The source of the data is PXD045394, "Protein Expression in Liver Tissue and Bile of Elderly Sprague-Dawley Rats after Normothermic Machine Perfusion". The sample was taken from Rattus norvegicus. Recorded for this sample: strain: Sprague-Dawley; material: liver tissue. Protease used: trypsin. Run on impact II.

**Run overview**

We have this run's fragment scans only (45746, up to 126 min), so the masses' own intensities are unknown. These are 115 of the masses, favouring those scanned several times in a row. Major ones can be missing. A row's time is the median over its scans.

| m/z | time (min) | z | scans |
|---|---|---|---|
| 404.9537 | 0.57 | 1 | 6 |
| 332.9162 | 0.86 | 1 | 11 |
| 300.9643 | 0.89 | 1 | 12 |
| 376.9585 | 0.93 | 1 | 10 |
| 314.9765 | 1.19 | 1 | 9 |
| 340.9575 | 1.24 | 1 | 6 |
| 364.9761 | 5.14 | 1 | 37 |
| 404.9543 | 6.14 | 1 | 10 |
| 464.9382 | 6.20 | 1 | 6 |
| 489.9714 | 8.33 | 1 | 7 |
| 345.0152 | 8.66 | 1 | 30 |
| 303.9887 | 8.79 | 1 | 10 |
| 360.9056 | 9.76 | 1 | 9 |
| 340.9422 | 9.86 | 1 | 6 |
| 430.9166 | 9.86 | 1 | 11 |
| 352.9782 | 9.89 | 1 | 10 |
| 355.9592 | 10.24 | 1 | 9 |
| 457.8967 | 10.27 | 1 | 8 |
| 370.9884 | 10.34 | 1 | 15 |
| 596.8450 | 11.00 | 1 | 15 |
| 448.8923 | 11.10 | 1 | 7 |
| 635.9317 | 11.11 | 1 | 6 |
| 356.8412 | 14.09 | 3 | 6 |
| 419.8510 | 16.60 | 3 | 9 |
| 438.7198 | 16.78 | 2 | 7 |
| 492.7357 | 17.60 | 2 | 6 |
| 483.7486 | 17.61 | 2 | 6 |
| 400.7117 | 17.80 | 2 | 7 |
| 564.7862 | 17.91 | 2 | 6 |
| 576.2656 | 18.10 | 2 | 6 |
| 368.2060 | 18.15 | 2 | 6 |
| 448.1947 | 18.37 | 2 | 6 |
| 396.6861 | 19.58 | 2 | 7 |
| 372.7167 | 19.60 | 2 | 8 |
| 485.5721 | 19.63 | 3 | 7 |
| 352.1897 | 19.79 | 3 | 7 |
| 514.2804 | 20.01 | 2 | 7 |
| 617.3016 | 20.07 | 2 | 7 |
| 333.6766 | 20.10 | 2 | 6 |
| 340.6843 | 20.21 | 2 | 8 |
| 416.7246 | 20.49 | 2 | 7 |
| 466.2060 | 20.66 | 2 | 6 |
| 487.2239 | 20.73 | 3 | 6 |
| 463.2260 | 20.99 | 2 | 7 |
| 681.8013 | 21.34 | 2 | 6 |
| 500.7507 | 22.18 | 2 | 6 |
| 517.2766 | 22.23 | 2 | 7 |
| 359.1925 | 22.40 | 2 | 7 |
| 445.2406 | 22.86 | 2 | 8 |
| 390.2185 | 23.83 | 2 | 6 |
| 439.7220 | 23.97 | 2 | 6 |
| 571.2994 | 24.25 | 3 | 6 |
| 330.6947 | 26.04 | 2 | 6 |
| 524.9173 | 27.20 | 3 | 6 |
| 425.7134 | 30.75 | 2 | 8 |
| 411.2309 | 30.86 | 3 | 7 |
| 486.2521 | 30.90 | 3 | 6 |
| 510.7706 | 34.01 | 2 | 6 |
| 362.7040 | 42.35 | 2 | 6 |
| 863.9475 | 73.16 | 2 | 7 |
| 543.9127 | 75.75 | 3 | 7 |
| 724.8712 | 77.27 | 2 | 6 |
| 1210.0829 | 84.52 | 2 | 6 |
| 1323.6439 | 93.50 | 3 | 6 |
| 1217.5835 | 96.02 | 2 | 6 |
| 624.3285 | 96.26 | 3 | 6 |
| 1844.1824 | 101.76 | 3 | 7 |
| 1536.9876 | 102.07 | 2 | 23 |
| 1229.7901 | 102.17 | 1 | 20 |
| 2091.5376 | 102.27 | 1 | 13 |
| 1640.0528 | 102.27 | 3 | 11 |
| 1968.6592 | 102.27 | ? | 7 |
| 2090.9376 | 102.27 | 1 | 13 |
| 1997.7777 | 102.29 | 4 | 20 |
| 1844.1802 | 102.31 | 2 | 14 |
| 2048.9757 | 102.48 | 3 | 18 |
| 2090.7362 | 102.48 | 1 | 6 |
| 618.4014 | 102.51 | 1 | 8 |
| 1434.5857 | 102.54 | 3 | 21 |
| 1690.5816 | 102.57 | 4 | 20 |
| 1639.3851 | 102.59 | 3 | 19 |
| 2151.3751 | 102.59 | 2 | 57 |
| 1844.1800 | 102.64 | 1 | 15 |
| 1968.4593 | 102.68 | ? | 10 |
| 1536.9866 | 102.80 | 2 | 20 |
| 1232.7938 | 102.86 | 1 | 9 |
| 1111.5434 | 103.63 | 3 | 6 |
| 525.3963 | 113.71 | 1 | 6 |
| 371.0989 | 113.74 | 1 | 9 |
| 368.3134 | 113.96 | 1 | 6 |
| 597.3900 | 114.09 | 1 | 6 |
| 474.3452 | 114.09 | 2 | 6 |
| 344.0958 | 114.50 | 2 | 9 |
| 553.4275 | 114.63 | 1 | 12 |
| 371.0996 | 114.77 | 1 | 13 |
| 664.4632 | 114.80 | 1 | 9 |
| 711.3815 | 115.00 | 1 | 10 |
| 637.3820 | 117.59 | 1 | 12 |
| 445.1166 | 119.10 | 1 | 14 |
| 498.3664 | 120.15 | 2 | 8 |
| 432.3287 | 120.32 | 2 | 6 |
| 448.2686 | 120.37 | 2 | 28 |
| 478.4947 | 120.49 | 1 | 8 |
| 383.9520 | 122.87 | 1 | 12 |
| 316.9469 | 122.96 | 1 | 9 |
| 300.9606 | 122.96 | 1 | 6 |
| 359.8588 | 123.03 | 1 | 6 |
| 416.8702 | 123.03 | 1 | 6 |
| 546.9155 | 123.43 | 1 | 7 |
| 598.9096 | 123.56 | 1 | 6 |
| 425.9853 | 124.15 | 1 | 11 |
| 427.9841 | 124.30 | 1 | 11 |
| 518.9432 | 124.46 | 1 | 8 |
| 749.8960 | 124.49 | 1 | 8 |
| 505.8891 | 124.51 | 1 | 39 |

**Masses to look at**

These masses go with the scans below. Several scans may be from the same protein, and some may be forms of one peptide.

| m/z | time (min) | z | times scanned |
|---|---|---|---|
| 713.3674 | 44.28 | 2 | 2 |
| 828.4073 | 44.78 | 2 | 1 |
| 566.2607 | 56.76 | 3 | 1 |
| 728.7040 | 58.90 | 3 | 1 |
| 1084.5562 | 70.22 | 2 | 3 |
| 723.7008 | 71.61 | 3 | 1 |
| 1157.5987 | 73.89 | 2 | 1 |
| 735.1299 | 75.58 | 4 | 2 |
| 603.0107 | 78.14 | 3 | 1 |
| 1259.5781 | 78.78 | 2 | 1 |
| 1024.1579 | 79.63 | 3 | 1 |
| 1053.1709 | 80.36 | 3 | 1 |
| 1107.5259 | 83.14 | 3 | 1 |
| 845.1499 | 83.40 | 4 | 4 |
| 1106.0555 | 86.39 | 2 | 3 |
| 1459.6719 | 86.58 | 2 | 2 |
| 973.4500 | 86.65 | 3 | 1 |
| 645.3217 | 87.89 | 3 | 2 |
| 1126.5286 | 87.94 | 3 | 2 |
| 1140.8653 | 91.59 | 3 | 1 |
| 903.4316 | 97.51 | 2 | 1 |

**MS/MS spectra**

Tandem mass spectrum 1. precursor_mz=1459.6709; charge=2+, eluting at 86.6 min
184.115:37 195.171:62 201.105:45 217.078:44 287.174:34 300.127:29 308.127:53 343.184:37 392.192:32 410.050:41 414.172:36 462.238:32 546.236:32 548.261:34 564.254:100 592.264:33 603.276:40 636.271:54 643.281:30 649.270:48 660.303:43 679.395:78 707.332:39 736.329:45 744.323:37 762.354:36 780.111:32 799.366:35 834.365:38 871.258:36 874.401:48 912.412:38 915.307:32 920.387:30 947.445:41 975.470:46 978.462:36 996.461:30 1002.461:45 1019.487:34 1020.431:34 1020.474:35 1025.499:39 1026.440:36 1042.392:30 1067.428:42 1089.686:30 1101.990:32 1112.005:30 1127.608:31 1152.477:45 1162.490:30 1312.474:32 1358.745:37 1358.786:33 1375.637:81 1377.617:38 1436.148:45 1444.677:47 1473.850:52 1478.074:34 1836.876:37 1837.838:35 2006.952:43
Assigned peaks:
- y2-H2O, 217.08
- b3, 308.13
- y5, 548.26
- b6, 649.27
- y9, 912.41
- b9, 920.39
- b19++, 947.45
- y10, 1025.50
- b14, 1375.64
- y14, 1444.68
- b18, 1836.88
- b20, 2006.95
Match: GYSFGHPSSVAGEVVFNTGLGGYSEALTD - 75%

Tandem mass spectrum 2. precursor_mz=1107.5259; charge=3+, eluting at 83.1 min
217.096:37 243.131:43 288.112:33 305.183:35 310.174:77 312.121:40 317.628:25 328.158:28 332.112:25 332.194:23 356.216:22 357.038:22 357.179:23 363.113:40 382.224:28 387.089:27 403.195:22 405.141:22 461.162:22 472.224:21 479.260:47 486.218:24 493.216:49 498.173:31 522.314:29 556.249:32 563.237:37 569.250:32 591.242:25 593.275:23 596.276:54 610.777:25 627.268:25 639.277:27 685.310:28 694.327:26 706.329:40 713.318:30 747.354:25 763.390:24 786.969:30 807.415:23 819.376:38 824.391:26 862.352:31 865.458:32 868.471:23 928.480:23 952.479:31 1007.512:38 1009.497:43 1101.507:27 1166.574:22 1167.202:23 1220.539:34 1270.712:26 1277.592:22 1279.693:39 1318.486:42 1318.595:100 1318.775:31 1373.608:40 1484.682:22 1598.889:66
Assigned peaks:
- y2, 310.17
- y6, 694.33
- y7, 807.42
- y9, 1007.51
- precursor-H2O+++, 1101.51
- b13, 1318.60
Match: YSFGHPSSVAGEVVFNTGLGGYSEALTDPAYK - 60%

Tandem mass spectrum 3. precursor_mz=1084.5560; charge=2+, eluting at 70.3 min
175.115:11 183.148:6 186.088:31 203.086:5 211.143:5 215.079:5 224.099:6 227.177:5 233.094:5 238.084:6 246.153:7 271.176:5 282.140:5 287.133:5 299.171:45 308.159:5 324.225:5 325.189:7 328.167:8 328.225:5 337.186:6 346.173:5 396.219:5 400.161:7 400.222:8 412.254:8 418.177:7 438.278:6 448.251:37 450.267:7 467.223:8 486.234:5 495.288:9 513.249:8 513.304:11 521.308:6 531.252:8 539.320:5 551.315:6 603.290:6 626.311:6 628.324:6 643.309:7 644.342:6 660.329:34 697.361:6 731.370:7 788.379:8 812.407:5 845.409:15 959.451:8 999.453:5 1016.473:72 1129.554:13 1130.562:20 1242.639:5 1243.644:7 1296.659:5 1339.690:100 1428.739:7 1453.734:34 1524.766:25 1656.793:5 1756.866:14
Assigned peaks:
- int(PI-CO), 183.15
- b2, 186.09
- int(MA), 203.09
- int(PI), 211.14
- int(IL), 227.18
- int(TM), 233.09
- y2, 246.15
- a3, 271.18
- b3-NH3, 282.14
- b3, 299.17
- int(PII), 324.23
- int(NPI), 325.19
- int(ILT), 328.23
- b4, 412.25
- int(TMAN), 418.18
- y4, 448.25
- b5-H2O, 495.29
- b5, 513.30
- y6-NH3, 643.31
- b6, 644.34
- y6, 660.33
- b7-H2O, 697.36
- y7, 731.37
- y8, 788.38
- y9, 845.41
- y10, 959.45
- y11-NH3, 999.45
- y11, 1016.47
- y12, 1129.55
- y13, 1242.64
- y13 13C, 1243.64
- y14, 1339.69
- y15, 1453.73
- y16, 1524.77
- y18, 1756.87
Match: GQILTMANPIIGNGGAPDTTAR - 99%

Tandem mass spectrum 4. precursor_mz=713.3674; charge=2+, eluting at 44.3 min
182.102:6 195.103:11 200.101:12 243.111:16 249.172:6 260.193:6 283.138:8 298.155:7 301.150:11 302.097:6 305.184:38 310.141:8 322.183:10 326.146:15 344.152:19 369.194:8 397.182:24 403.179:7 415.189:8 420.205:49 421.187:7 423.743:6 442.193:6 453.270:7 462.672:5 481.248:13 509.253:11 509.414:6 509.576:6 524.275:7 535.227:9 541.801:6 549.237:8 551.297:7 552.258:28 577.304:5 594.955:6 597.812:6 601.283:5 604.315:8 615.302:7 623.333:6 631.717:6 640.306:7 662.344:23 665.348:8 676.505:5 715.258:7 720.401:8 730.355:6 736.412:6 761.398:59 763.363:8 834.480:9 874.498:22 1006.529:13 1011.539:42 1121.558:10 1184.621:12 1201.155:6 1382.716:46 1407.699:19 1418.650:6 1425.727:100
Assigned peaks:
- b2, 243.11
- int(QTA-H2O), 283.14
- int(QTA), 301.15
- int(EDG), 302.10
- y3, 305.18
- b3-H2O, 326.15
- b3, 344.15
- b4-H2O, 397.18
- y4-NH3, 403.18
- b4, 415.19
- y4, 420.21
- b5-NH3, 535.23
- y10++, 541.80
- b5, 552.26
- b12++, 640.31
- y6, 662.34
- b6, 665.35
- y7, 761.40
- y8, 874.50
- b9, 1006.53
- y9, 1011.54
- b10, 1121.56
- precursor, 1425.73
Match: [Carbamyl]-AQTAHIVLEDGTK - 85%

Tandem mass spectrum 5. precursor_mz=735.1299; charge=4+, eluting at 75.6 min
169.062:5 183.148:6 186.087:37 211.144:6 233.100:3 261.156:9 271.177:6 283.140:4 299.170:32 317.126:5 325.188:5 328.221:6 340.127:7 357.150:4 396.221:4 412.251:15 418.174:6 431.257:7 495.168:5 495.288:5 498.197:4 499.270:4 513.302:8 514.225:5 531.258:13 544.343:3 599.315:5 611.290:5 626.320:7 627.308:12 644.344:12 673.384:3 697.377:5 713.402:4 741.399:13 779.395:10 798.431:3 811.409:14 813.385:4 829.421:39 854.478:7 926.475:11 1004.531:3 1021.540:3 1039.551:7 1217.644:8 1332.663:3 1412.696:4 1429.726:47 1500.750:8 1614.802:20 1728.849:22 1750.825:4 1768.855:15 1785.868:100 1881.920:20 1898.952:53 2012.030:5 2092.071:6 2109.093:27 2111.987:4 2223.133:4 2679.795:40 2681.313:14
Relative to scan 3, the neutral mass is about 769.39 Da heavier. Shared peaks include that scan's b2, b3, b4, b5 and b6. Moved by the same mass: scan 3's y4 to 1217.64 (y11 here), y6 to 1429.73 (y13 here), y7 to 1500.75 (y14 here), y9 to 1614.80 (y16 here), y10 to 1728.85 (y17 here).
Assigned peaks:
- b2-NH3, 169.06
- int(PI-CO), 183.15
- b2, 186.09
- int(PI), 211.14
- y2, 261.16
- a3, 271.18
- int(ANP), 283.14
- b3, 299.17
- int(MAN), 317.13
- int(NPI), 325.19
- int(ILT), 328.22
- int(ANPI), 396.22
- b4, 412.25
- int(TMAN), 418.17
- y4, 431.26
- b5-H2O, 495.29
- y9-H2O++, 499.27
- b5, 513.30
- y5, 544.34
- b6-NH3, 627.31
- b6, 644.34
- y6, 673.38
- b7-H2O, 697.38
- y15++, 779.40
- b8-H2O, 811.41
- b8, 829.42
- b9, 926.48
- b10-H2O, 1021.54
- b10, 1039.55
- y11, 1217.64
- y12, 1332.66
- y13-NH3, 1412.70
- y13, 1429.73
- y14, 1500.75
- y16, 1614.80
- y17, 1728.85
- y18-NH3, 1768.86
- y18, 1785.87
- y19-NH3, 1881.92
- y19, 1898.95
- y20, 2012.03
- y21-NH3, 2092.07
- y21, 2109.09
- y22, 2223.13
Match: GQILTMANPIIGNGGAPDTTARDELGLNK - 99%

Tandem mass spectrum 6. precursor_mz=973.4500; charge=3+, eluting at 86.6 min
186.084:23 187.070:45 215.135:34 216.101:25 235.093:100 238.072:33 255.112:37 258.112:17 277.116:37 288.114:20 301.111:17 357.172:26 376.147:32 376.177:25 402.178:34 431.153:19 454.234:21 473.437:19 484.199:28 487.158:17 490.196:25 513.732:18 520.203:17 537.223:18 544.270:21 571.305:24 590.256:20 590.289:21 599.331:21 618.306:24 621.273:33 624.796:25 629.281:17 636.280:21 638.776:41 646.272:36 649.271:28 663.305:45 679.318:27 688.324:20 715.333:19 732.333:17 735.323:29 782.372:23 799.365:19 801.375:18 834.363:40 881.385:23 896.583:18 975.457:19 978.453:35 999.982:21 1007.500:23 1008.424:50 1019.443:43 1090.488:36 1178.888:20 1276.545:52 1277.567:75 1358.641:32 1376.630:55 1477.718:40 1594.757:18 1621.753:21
Assigned peaks:
- y2, 235.09
- int(VAGE), 357.17
- a6, 621.27
- b13++, 638.78
- b6, 649.27
- b14-H2O++, 679.32
- b14++, 688.32
- b10, 1019.44
- b11, 1090.49
- b13, 1276.55
- b26-NH3++, 1277.57
- b16, 1621.75
Match: GYSFGHPSSVAGEVVFNTGLGGYSEALTD - 90%

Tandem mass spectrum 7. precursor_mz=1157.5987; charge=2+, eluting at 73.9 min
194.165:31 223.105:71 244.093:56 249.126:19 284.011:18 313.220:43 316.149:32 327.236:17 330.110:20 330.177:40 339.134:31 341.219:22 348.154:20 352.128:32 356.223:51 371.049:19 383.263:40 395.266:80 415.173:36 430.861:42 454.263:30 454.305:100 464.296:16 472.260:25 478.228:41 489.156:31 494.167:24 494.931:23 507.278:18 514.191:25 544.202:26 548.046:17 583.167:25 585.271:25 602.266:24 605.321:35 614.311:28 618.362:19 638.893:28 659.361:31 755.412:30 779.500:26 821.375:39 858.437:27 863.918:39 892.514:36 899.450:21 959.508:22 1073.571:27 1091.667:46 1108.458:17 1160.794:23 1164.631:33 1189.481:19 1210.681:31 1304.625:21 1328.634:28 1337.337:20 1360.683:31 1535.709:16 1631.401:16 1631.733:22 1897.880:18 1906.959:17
Assigned peaks:
- b4, 341.22
- b5, 454.31
- y5, 618.36
- y6, 755.41
- y13-NH3, 1631.73
Match: VAGLLVLNYSHDYNHWLATK - 60%

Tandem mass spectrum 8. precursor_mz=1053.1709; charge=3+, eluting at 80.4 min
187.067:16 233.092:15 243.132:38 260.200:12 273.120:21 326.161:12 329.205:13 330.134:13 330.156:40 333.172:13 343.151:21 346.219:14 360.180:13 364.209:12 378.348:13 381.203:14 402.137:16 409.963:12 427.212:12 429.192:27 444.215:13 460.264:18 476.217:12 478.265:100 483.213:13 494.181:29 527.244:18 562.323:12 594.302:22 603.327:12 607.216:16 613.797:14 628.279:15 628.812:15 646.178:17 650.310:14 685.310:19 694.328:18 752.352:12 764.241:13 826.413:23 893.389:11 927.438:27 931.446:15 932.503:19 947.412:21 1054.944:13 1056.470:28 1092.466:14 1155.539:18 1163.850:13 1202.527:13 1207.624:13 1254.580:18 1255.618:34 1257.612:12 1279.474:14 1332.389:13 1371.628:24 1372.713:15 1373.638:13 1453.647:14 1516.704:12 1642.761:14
Assigned peaks:
- int(NTG), 273.12
- b4, 429.19
- y4, 478.27
- y6, 694.33
- b10, 927.44
- b11, 1056.47
- b12, 1155.54
- y11, 1257.61
- y13, 1371.63
Match: SFGHPSSVAGEVVFNTGLGGYSEALTDPAYK - 90%

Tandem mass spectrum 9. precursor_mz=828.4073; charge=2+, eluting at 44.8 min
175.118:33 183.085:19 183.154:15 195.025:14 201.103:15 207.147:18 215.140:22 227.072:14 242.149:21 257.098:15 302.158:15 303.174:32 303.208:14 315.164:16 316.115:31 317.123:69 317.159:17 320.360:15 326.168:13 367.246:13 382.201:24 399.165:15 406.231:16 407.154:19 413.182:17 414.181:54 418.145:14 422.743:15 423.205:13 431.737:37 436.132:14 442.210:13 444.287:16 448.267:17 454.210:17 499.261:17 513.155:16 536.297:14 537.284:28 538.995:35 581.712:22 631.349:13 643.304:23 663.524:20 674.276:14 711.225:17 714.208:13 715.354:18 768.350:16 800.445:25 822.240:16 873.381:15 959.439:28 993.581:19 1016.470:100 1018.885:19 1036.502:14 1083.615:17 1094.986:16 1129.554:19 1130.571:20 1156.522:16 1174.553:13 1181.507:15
Against scan 3, this peptide measures about 512.30 Da lighter. Recurring here: scan 3's y10, y11 and y12.
Assigned peaks:
- y1, 175.12
- b3, 317.12
- b4, 414.18
- y9++, 423.21
- y6-NH3, 643.30
- y10, 959.44
- y11, 1016.47
- y12, 1129.55
Match: MANPIIGNGGAPDTTAR - 80%

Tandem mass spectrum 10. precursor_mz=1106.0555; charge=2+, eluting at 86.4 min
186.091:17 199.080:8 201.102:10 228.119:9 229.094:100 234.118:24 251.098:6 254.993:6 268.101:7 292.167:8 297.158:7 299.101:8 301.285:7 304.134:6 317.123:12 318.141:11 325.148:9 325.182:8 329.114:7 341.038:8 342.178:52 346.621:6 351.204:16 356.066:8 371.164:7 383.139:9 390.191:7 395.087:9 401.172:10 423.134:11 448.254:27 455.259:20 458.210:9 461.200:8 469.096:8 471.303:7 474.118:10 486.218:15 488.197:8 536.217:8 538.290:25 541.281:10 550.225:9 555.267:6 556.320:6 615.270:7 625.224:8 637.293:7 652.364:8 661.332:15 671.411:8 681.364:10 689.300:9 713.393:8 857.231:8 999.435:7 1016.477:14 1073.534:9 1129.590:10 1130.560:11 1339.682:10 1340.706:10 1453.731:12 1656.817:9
Assigned peaks:
- a2, 201.10
- b2, 229.09
- int(TMA), 304.13
- b3-NH3, 325.15
- b3, 342.18
- y4, 448.25
- b4, 455.26
- int(PDTTA), 486.22
- b5-H2O, 538.29
- b5, 556.32
- y11-NH3, 999.44
- y11, 1016.48
- y14, 1339.68
- y15, 1453.73
Match: [Carbamyl]-GQILTMANPIIGNGGAPDTTAR - 40%

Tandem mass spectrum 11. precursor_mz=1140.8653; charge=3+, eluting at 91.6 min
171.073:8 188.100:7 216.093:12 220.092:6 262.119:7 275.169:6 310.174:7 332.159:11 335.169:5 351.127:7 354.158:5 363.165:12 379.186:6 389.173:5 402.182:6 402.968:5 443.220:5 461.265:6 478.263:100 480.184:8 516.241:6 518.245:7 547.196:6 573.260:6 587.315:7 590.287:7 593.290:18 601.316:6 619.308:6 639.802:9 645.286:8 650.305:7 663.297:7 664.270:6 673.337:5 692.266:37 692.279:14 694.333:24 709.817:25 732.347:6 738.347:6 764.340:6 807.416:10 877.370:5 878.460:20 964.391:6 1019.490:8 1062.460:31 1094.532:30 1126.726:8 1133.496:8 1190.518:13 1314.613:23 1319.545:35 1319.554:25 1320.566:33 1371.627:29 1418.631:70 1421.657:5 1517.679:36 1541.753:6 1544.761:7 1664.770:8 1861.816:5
Relative to scan 8, the neutral mass is about 263.08 Da heavier. Recurring here: scan 8's y4, y6 and y13. Moved by the same mass: scan 8's b4 to 692.28 (b6 here), b10 to 1190.52 (b12 here), b11 to 1319.55 (b13 here), b12 to 1418.63 (b14 here).
Assigned peaks:
- int(FN), 262.12
- y2, 310.17
- int(PAY), 332.16
- b3, 351.13
- int(FNT), 363.17
- y4, 478.26
- b4-H2O, 480.18
- y5, 593.29
- b6, 692.28
- y6, 694.33
- b14++, 709.82
- y7, 807.42
- y8, 878.46
- b10, 1062.46
- y10, 1094.53
- b11, 1133.50
- b12, 1190.52
- y12, 1314.61
- b13, 1319.55
- b13 13C, 1320.57
- y13, 1371.63
- b14, 1418.63
- b15, 1517.68
- y15, 1541.75
- b16, 1664.77
- b18-H2O, 1861.82
Match: [Carbamyl]-GYSFGHPSSVAGEVVFNTGLGGYSEALTDPAYK - 75%

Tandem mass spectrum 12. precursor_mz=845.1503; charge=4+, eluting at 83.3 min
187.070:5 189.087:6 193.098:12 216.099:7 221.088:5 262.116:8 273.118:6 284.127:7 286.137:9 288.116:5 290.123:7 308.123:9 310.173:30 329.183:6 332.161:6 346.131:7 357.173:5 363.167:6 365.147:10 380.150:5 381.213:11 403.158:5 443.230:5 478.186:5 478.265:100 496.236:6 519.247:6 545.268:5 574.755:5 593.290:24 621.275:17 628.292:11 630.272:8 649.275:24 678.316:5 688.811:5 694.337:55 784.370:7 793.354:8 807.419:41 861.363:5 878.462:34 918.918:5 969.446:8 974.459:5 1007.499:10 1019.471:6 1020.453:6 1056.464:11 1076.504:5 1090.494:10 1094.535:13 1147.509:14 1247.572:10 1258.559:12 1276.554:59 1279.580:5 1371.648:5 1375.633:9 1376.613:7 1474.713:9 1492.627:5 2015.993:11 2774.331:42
Relative to scan 8, the neutral mass is about 220.08 Da heavier. The peaks in common include scan 8's y4, y6 and y13. Shifted by that mass: that scan's b4 to 649.28 (b6 here), b10 to 1147.51 (b12 here), b11 to 1276.55 (b13 here), b12 to 1375.63 (b14 here).
Assigned peaks:
- int(GE), 187.07
- a2, 193.10
- int(NT), 216.10
- b2, 221.09
- int(FN), 262.12
- int(NTG), 273.12
- int(GEV), 286.14
- int(SEA), 288.12
- b3, 308.12
- y2, 310.17
- int(TGLG), 329.18
- int(PAY), 332.16
- int(VAGE), 357.17
- int(FNT), 363.17
- int(GGYS), 365.15
- y3, 381.21
- y4, 478.27
- y5, 593.29
- a6, 621.28
- b6, 649.28
- y6, 694.34
- y7, 807.42
- y8, 878.46
- b18++, 918.92
- y9, 1007.50
- b10, 1019.47
- y10-H2O, 1076.50
- b11, 1090.49
- y10, 1094.54
- b12, 1147.51
- b13-H2O, 1258.56
- b13, 1276.55
- y13, 1371.65
- b14, 1375.63
- b15, 1474.71
Match: GYSFGHPSSVAGEVVFNTGLGGYSEALTDPAYK - 99%

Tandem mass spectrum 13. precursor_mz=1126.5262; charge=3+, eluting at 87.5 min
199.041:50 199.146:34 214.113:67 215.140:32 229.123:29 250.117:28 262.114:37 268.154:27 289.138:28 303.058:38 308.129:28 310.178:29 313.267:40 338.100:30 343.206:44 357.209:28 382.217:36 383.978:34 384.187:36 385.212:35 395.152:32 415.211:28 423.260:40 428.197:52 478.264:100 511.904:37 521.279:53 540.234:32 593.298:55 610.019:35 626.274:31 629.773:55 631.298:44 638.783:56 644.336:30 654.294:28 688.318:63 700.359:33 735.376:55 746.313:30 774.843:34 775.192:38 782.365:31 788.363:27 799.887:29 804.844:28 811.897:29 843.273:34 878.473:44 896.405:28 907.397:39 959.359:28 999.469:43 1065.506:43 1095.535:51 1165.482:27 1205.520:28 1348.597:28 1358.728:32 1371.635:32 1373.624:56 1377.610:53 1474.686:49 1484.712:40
The same neutral mass as scan 12, in a different charge state, but 4 min later. The peaks in common include scan 12's b3, b15, y2, y4, y5, y8 and y13.
Assigned peaks:
- b3, 308.13
- y2, 310.18
- y4, 478.26
- y5, 593.30
- b13-H2O++, 629.77
- b13++, 638.78
- b14++, 688.32
- b7, 746.31
- y8, 878.47
- y13, 1371.64
- b15, 1474.69
- y14, 1484.71
Match: GYSFGHPSSVAGEVVFNTGLGGYSEALTDPAYK - 90%

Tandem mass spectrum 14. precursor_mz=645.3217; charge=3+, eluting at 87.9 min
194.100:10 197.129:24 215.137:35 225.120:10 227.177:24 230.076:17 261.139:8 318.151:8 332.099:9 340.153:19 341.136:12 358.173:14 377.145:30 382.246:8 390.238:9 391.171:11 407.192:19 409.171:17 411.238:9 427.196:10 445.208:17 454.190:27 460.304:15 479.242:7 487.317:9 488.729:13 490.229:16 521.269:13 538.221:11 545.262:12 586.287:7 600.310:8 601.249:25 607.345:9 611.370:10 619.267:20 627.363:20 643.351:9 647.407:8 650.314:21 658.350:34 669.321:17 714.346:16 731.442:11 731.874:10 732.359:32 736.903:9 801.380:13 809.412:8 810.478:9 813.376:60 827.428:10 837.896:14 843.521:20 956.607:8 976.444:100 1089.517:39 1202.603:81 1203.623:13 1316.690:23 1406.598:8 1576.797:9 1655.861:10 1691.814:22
Assigned peaks:
- a2, 215.14
- b2-H2O, 225.12
- int(DN), 230.08
- y4++, 261.14
- b3-H2O, 340.15
- int(DNF), 377.15
- int(LLY), 390.24
- y6++, 407.19
- b4-H2O, 454.19
- y7++, 488.73
- int(LDNF), 490.23
- y4, 521.27
- y8++, 545.26
- b5-H2O, 601.25
- b5, 619.27
- y5, 650.31
- y10++, 658.35
- b6-H2O, 714.35
- y11++, 731.87
- b6, 732.36
- y6, 813.38
- b7-H2O, 827.43
- y13-NH3++, 837.90
- y7, 976.44
- y8, 1089.52
- y9, 1202.60
- y12, 1576.80
- y13, 1691.81
Match: ELDNFLLLYYEDMKK - 99%

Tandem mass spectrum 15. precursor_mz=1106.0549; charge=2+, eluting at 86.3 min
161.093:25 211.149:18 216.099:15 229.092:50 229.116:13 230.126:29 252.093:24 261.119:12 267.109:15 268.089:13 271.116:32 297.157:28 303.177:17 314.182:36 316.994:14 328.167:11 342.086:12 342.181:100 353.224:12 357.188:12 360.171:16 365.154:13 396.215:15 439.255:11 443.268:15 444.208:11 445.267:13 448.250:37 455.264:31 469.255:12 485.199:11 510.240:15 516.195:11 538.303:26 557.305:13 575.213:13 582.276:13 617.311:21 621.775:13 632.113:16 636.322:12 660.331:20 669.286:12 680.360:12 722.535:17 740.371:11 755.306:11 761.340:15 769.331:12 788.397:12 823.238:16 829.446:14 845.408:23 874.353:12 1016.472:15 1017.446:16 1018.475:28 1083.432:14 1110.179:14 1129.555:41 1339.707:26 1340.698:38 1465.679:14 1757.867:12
Assigned peaks:
- b2, 229.09
- a3, 314.18
- b3, 342.18
- y4, 448.25
- b4, 455.26
- b5-H2O, 538.30
- y6, 660.33
- b7-H2O, 740.37
- y8, 788.40
- y9, 845.41
- y11, 1016.47
- y12, 1129.56
- y14, 1339.71
Match: [Carbamyl]-GQILTMANPIIGNGGAPDTTAR - 40%

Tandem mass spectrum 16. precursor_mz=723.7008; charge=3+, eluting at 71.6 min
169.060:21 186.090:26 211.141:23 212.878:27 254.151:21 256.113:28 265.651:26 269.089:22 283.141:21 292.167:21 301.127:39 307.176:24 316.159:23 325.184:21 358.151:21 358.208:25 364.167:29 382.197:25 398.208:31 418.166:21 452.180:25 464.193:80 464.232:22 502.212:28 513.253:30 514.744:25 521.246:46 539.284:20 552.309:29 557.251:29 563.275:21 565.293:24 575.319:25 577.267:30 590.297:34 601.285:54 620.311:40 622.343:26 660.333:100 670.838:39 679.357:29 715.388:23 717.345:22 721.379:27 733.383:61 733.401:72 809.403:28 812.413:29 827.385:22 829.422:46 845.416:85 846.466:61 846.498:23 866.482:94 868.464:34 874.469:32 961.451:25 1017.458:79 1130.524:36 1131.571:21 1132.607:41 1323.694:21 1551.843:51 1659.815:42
Against scan 3, this peptide measures about 0.98 Da heavier. Shared peaks include that scan's b2, y6 and y9. Moved by the same mass: that scan's y11 to 1017.46, y12 to 1130.52.
Assigned peaks:
- b2-NH3, 169.06
- b2, 186.09
- int(ANP), 283.14
- int(NPI), 325.18
- y12-NH3++, 557.25
- y5, 563.28
- y6, 660.33
- y14++, 670.84
- b7, 715.39
- b8-NH3, 812.41
- y9-H2O, 827.39
- b8, 829.42
- y9, 845.42
- y11, 1017.46
- y12, 1130.52
Match: GQILTMANPIIGN[Deamidated]GGAPDTTAR - 90%

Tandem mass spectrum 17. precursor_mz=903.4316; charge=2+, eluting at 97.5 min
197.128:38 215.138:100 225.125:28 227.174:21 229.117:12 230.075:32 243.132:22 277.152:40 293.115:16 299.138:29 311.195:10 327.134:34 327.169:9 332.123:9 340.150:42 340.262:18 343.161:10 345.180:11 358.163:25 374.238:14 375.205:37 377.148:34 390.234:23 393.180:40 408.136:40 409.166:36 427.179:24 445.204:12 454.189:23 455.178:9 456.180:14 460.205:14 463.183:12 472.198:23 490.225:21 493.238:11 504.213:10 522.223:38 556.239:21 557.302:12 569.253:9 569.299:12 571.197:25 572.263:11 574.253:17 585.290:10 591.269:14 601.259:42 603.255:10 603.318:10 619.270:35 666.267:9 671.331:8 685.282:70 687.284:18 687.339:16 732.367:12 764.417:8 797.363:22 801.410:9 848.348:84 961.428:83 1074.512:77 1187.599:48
Relative to scan 14, the neutral mass is about 128.09 Da lighter. Shared peaks include that scan's b5 and b6. Shifted by that mass: scan 14's y4 to 393.18 (y3 here), y5 to 522.22 (y4 here), y6 to 685.28 (y5 here), y7 to 848.35 (y6 here), y8 to 961.43 (y7 here).
Assigned peaks:
- a2, 215.14
- b2-H2O, 225.13
- int(LL), 227.17
- int(LD), 229.12
- int(DN), 230.08
- b2, 243.13
- int(LY), 277.15
- int(YE), 293.12
- int(YY-CO), 299.14
- int(YY), 327.13
- b3-H2O, 340.15
- int(LDN), 343.16
- b3, 358.16
- y3, 393.18
- int(YED), 408.14
- b4-H2O, 454.19
- b4-NH3, 455.18
- b4, 472.20
- int(LDNF), 490.23
- y4-H2O, 504.21
- y4, 522.22
- y9-H2O++, 585.29
- b5-H2O, 601.26
- b5, 619.27
- y5, 685.28
- b6, 732.37
- y6, 848.35
- y7, 961.43
- y8, 1074.51
- y9, 1187.60
Match: ELDNFLLLYYEDMK - 99%

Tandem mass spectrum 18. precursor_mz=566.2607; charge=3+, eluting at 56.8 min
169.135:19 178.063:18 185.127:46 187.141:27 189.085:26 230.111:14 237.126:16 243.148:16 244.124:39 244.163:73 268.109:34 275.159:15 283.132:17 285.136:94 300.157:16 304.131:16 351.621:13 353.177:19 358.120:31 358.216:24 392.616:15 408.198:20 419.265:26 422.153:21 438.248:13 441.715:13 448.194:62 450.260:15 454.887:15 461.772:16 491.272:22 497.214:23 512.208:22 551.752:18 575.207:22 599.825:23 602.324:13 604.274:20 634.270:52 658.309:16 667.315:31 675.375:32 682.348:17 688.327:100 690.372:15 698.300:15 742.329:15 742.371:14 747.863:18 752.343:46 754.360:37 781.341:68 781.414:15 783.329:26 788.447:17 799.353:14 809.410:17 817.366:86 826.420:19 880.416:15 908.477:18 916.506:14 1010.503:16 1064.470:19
Assigned peaks:
- y4++, 237.13
- y2, 244.16
- b2, 285.14
- b3, 448.19
- int(YWF), 497.21
- b9-NH3++, 604.27
- b4, 634.27
- y6, 688.33
- b5, 781.34
- y7-H2O, 799.35
- y7, 817.37
- b6, 880.42
Match: FHYWFVESQNDPK - 99%

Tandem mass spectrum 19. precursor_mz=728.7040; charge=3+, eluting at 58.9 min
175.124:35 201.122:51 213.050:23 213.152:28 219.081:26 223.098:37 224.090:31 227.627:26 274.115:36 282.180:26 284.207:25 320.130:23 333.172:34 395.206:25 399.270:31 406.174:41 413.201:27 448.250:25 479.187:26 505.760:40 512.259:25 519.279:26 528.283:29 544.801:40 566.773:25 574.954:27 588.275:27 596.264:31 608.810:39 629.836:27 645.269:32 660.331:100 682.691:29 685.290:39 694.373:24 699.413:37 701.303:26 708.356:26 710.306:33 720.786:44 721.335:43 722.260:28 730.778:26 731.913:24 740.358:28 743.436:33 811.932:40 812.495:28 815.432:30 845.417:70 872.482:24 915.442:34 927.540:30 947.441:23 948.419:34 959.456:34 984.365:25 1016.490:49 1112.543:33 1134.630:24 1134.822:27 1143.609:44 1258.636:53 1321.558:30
Relative to scan 3, the neutral mass is about 15.99 Da heavier. The peaks in common include scan 3's y4, y10 and y11. Moved by the same mass: scan 3's b6 to 660.33.
Assigned peaks:
- y4, 448.25
- b6, 660.33
- b8, 845.42
- y10, 959.46
- y11, 1016.49
- y12-NH3, 1112.54
Match: GQILTM[Oxidation]ANPIIGNGGAPDTTAR - 60%

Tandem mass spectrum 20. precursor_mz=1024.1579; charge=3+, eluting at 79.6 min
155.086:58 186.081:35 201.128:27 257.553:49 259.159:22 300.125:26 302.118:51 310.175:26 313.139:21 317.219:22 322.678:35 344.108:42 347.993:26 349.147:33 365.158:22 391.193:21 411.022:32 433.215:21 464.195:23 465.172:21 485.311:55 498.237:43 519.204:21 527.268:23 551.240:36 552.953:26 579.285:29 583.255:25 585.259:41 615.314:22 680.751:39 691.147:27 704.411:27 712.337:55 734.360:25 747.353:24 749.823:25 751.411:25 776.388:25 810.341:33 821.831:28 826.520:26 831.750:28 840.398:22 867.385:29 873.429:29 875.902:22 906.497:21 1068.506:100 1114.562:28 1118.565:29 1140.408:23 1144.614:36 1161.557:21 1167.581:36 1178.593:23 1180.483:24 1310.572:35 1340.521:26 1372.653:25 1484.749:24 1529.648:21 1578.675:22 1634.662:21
Compared with scan 12, the neutral mass is about 307.12 Da lighter. Recurring here: scan 12's y2. Moved by the same mass: that scan's b10 to 712.34 (b7 here), b12 to 840.40 (b9 here), b14 to 1068.51 (b11 here), b15 to 1167.58 (b12 here).
Assigned peaks:
- y2, 310.18
- b7, 712.34
- y14-NH3++, 734.36
- b9, 840.40
- b11, 1068.51
- b12, 1167.58
- b28-NH3++, 1372.65
Match: FGHPSSVAGEVVFNTGLGGYSEALTDPAYK - 60%

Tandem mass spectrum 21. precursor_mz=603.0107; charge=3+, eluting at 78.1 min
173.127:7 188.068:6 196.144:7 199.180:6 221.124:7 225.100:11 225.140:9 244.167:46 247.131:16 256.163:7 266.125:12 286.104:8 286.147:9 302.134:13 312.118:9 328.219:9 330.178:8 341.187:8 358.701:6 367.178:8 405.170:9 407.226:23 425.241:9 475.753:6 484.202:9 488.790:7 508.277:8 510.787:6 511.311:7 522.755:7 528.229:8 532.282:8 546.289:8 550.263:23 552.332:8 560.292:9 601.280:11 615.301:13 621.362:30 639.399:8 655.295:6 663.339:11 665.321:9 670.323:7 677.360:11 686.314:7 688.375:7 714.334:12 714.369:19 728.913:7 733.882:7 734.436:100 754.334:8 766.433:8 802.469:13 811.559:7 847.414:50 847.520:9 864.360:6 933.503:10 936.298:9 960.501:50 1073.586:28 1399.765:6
Assigned peaks:
- y2, 244.17
- y3, 407.23
- y4, 508.28
- y5, 621.36
- b6-H2O, 714.37
- y6, 734.44
- b7, 847.41
- y7, 847.52
- b8, 960.50
- b9, 1073.59
Match: FVVKEEDLILLTYPK - 98%

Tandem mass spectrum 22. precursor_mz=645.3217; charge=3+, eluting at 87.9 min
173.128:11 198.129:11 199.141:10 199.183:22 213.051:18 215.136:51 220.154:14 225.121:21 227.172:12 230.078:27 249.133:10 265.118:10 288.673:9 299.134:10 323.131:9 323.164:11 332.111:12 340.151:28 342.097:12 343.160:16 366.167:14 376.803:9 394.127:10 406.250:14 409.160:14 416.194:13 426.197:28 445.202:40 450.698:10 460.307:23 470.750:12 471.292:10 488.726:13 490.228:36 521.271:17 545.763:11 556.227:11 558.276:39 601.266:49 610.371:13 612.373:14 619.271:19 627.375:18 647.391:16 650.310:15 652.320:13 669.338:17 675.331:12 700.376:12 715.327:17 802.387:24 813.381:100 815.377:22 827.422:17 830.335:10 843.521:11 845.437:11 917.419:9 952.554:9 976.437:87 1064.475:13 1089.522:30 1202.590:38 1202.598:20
The same precursor as scan 14 and at about the same time. Recurring here: that scan's b5, y4, y5, y6, y7, y7++, y8 and y9.
Assigned peaks:
- a2, 215.14
- b2-H2O, 225.12
- int(LL), 227.17
- int(DN), 230.08
- b3-H2O, 340.15
- int(LDN), 343.16
- y3, 406.25
- y7++, 488.73
- int(LDNF), 490.23
- y4, 521.27
- b5-H2O, 601.27
- b5, 619.27
- y5, 650.31
- b6-NH3, 715.33
- y6, 813.38
- b7-H2O, 827.42
- b7, 845.44
- y7, 976.44
- y8, 1089.52
- y9, 1202.60
Match: ELDNFLLLYYEDMKK - 99%

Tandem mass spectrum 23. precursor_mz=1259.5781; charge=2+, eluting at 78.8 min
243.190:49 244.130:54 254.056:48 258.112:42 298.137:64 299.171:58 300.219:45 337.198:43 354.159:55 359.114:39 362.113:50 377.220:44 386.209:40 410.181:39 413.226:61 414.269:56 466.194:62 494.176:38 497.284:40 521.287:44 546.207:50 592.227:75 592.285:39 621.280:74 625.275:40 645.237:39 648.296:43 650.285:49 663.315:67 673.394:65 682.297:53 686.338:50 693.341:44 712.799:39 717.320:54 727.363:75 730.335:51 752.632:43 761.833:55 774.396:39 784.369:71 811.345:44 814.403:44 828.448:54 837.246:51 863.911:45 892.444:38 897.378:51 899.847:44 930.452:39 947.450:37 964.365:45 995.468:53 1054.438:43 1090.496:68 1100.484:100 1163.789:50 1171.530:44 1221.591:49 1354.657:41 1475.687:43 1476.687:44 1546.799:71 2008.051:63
Assigned peaks:
- y5-H2O, 494.18
- y6, 625.28
- y7, 682.30
- y9, 897.38
- b19++, 947.45
- b20-NH3++, 995.47
- b11, 1090.50
Match: GYSFGHPSSVAGEVVFNTGLGGYSE - 50%

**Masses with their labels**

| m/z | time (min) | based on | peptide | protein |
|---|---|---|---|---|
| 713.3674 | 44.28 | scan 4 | [Carbamyl]-AQTAHIVLEDGTK | Cps1 |
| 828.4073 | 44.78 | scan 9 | MANPIIGNGGAPDTTAR (uncertain) | Cps1, if the peptide is right |
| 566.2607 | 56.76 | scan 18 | FHYWFVESQNDPK | Ctsa |
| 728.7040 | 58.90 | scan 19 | GQILTM[Oxidation]ANPIIGNGGAPDTTAR (uncertain) | Cps1, if the peptide is right |
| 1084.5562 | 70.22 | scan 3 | GQILTMANPIIGNGGAPDTTAR | Cps1 |
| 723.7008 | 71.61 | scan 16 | GQILTMANPIIGN[Deamidated]GGAPDTTAR | Cps1 |
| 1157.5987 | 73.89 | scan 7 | VAGLLVLNYSHDYNHWLATK (uncertain) | Cps1, if the peptide is right |
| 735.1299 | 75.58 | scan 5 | GQILTMANPIIGNGGAPDTTARDELGLNK | Cps1 |
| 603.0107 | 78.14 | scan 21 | FVVKEEDLILLTYPK | Sult2a6 |
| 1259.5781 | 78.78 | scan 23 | GYSFGHPSSVAGEVVFNTGLGGYSE (uncertain) | Cps1, if the peptide is right |
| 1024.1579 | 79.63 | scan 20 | FGHPSSVAGEVVFNTGLGGYSEALTDPAYK (uncertain) | Cps1, if the peptide is right |
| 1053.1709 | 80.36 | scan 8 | SFGHPSSVAGEVVFNTGLGGYSEALTDPAYK | Cps1 |
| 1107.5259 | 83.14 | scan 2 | YSFGHPSSVAGEVVFNTGLGGYSEALTDPAYK (uncertain) | Cps1, if the peptide is right |
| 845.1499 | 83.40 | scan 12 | GYSFGHPSSVAGEVVFNTGLGGYSEALTDPAYK | Cps1 |
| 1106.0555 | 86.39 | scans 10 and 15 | [Carbamyl]-GQILTMANPIIGNGGAPDTTAR (only a guess) | Cps1, if the peptide is right |
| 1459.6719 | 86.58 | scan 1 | GYSFGHPSSVAGEVVFNTGLGGYSEALTD (uncertain) | Cps1, if the peptide is right |
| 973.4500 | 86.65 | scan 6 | GYSFGHPSSVAGEVVFNTGLGGYSEALTD | Cps1 |
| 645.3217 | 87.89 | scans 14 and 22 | ELDNFLLLYYEDMKK | Sult2a6 |
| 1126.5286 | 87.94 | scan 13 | GYSFGHPSSVAGEVVFNTGLGGYSEALTDPAYK | Cps1 |
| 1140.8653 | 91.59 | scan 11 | [Carbamyl]-GYSFGHPSSVAGEVVFNTGLGGYSEALTDPAYK (uncertain) | Cps1, if the peptide is right |
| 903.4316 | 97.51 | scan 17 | ELDNFLLLYYEDMK | Sult2a6 |

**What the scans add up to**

- Scans 3, 4, 5, 6, 8, 12, 13 and 16: 6 peptides of Carbamoyl-phosphate synthase [ammonia], mitochondrial (Cps1, P07756). These scans cover residues 43-55 and 58-119 of its 1500 residues. Scans 1, 2, 7, 9, 10, 11, 15, 19, 20 and 23 may belong here too.
- Scans 14, 17, 21 and 22: 3 peptides of Sulfotransferase 2A6 (Sult2a6, P22789). These scans cover residues 29-43 and 174-188 of its 284 residues.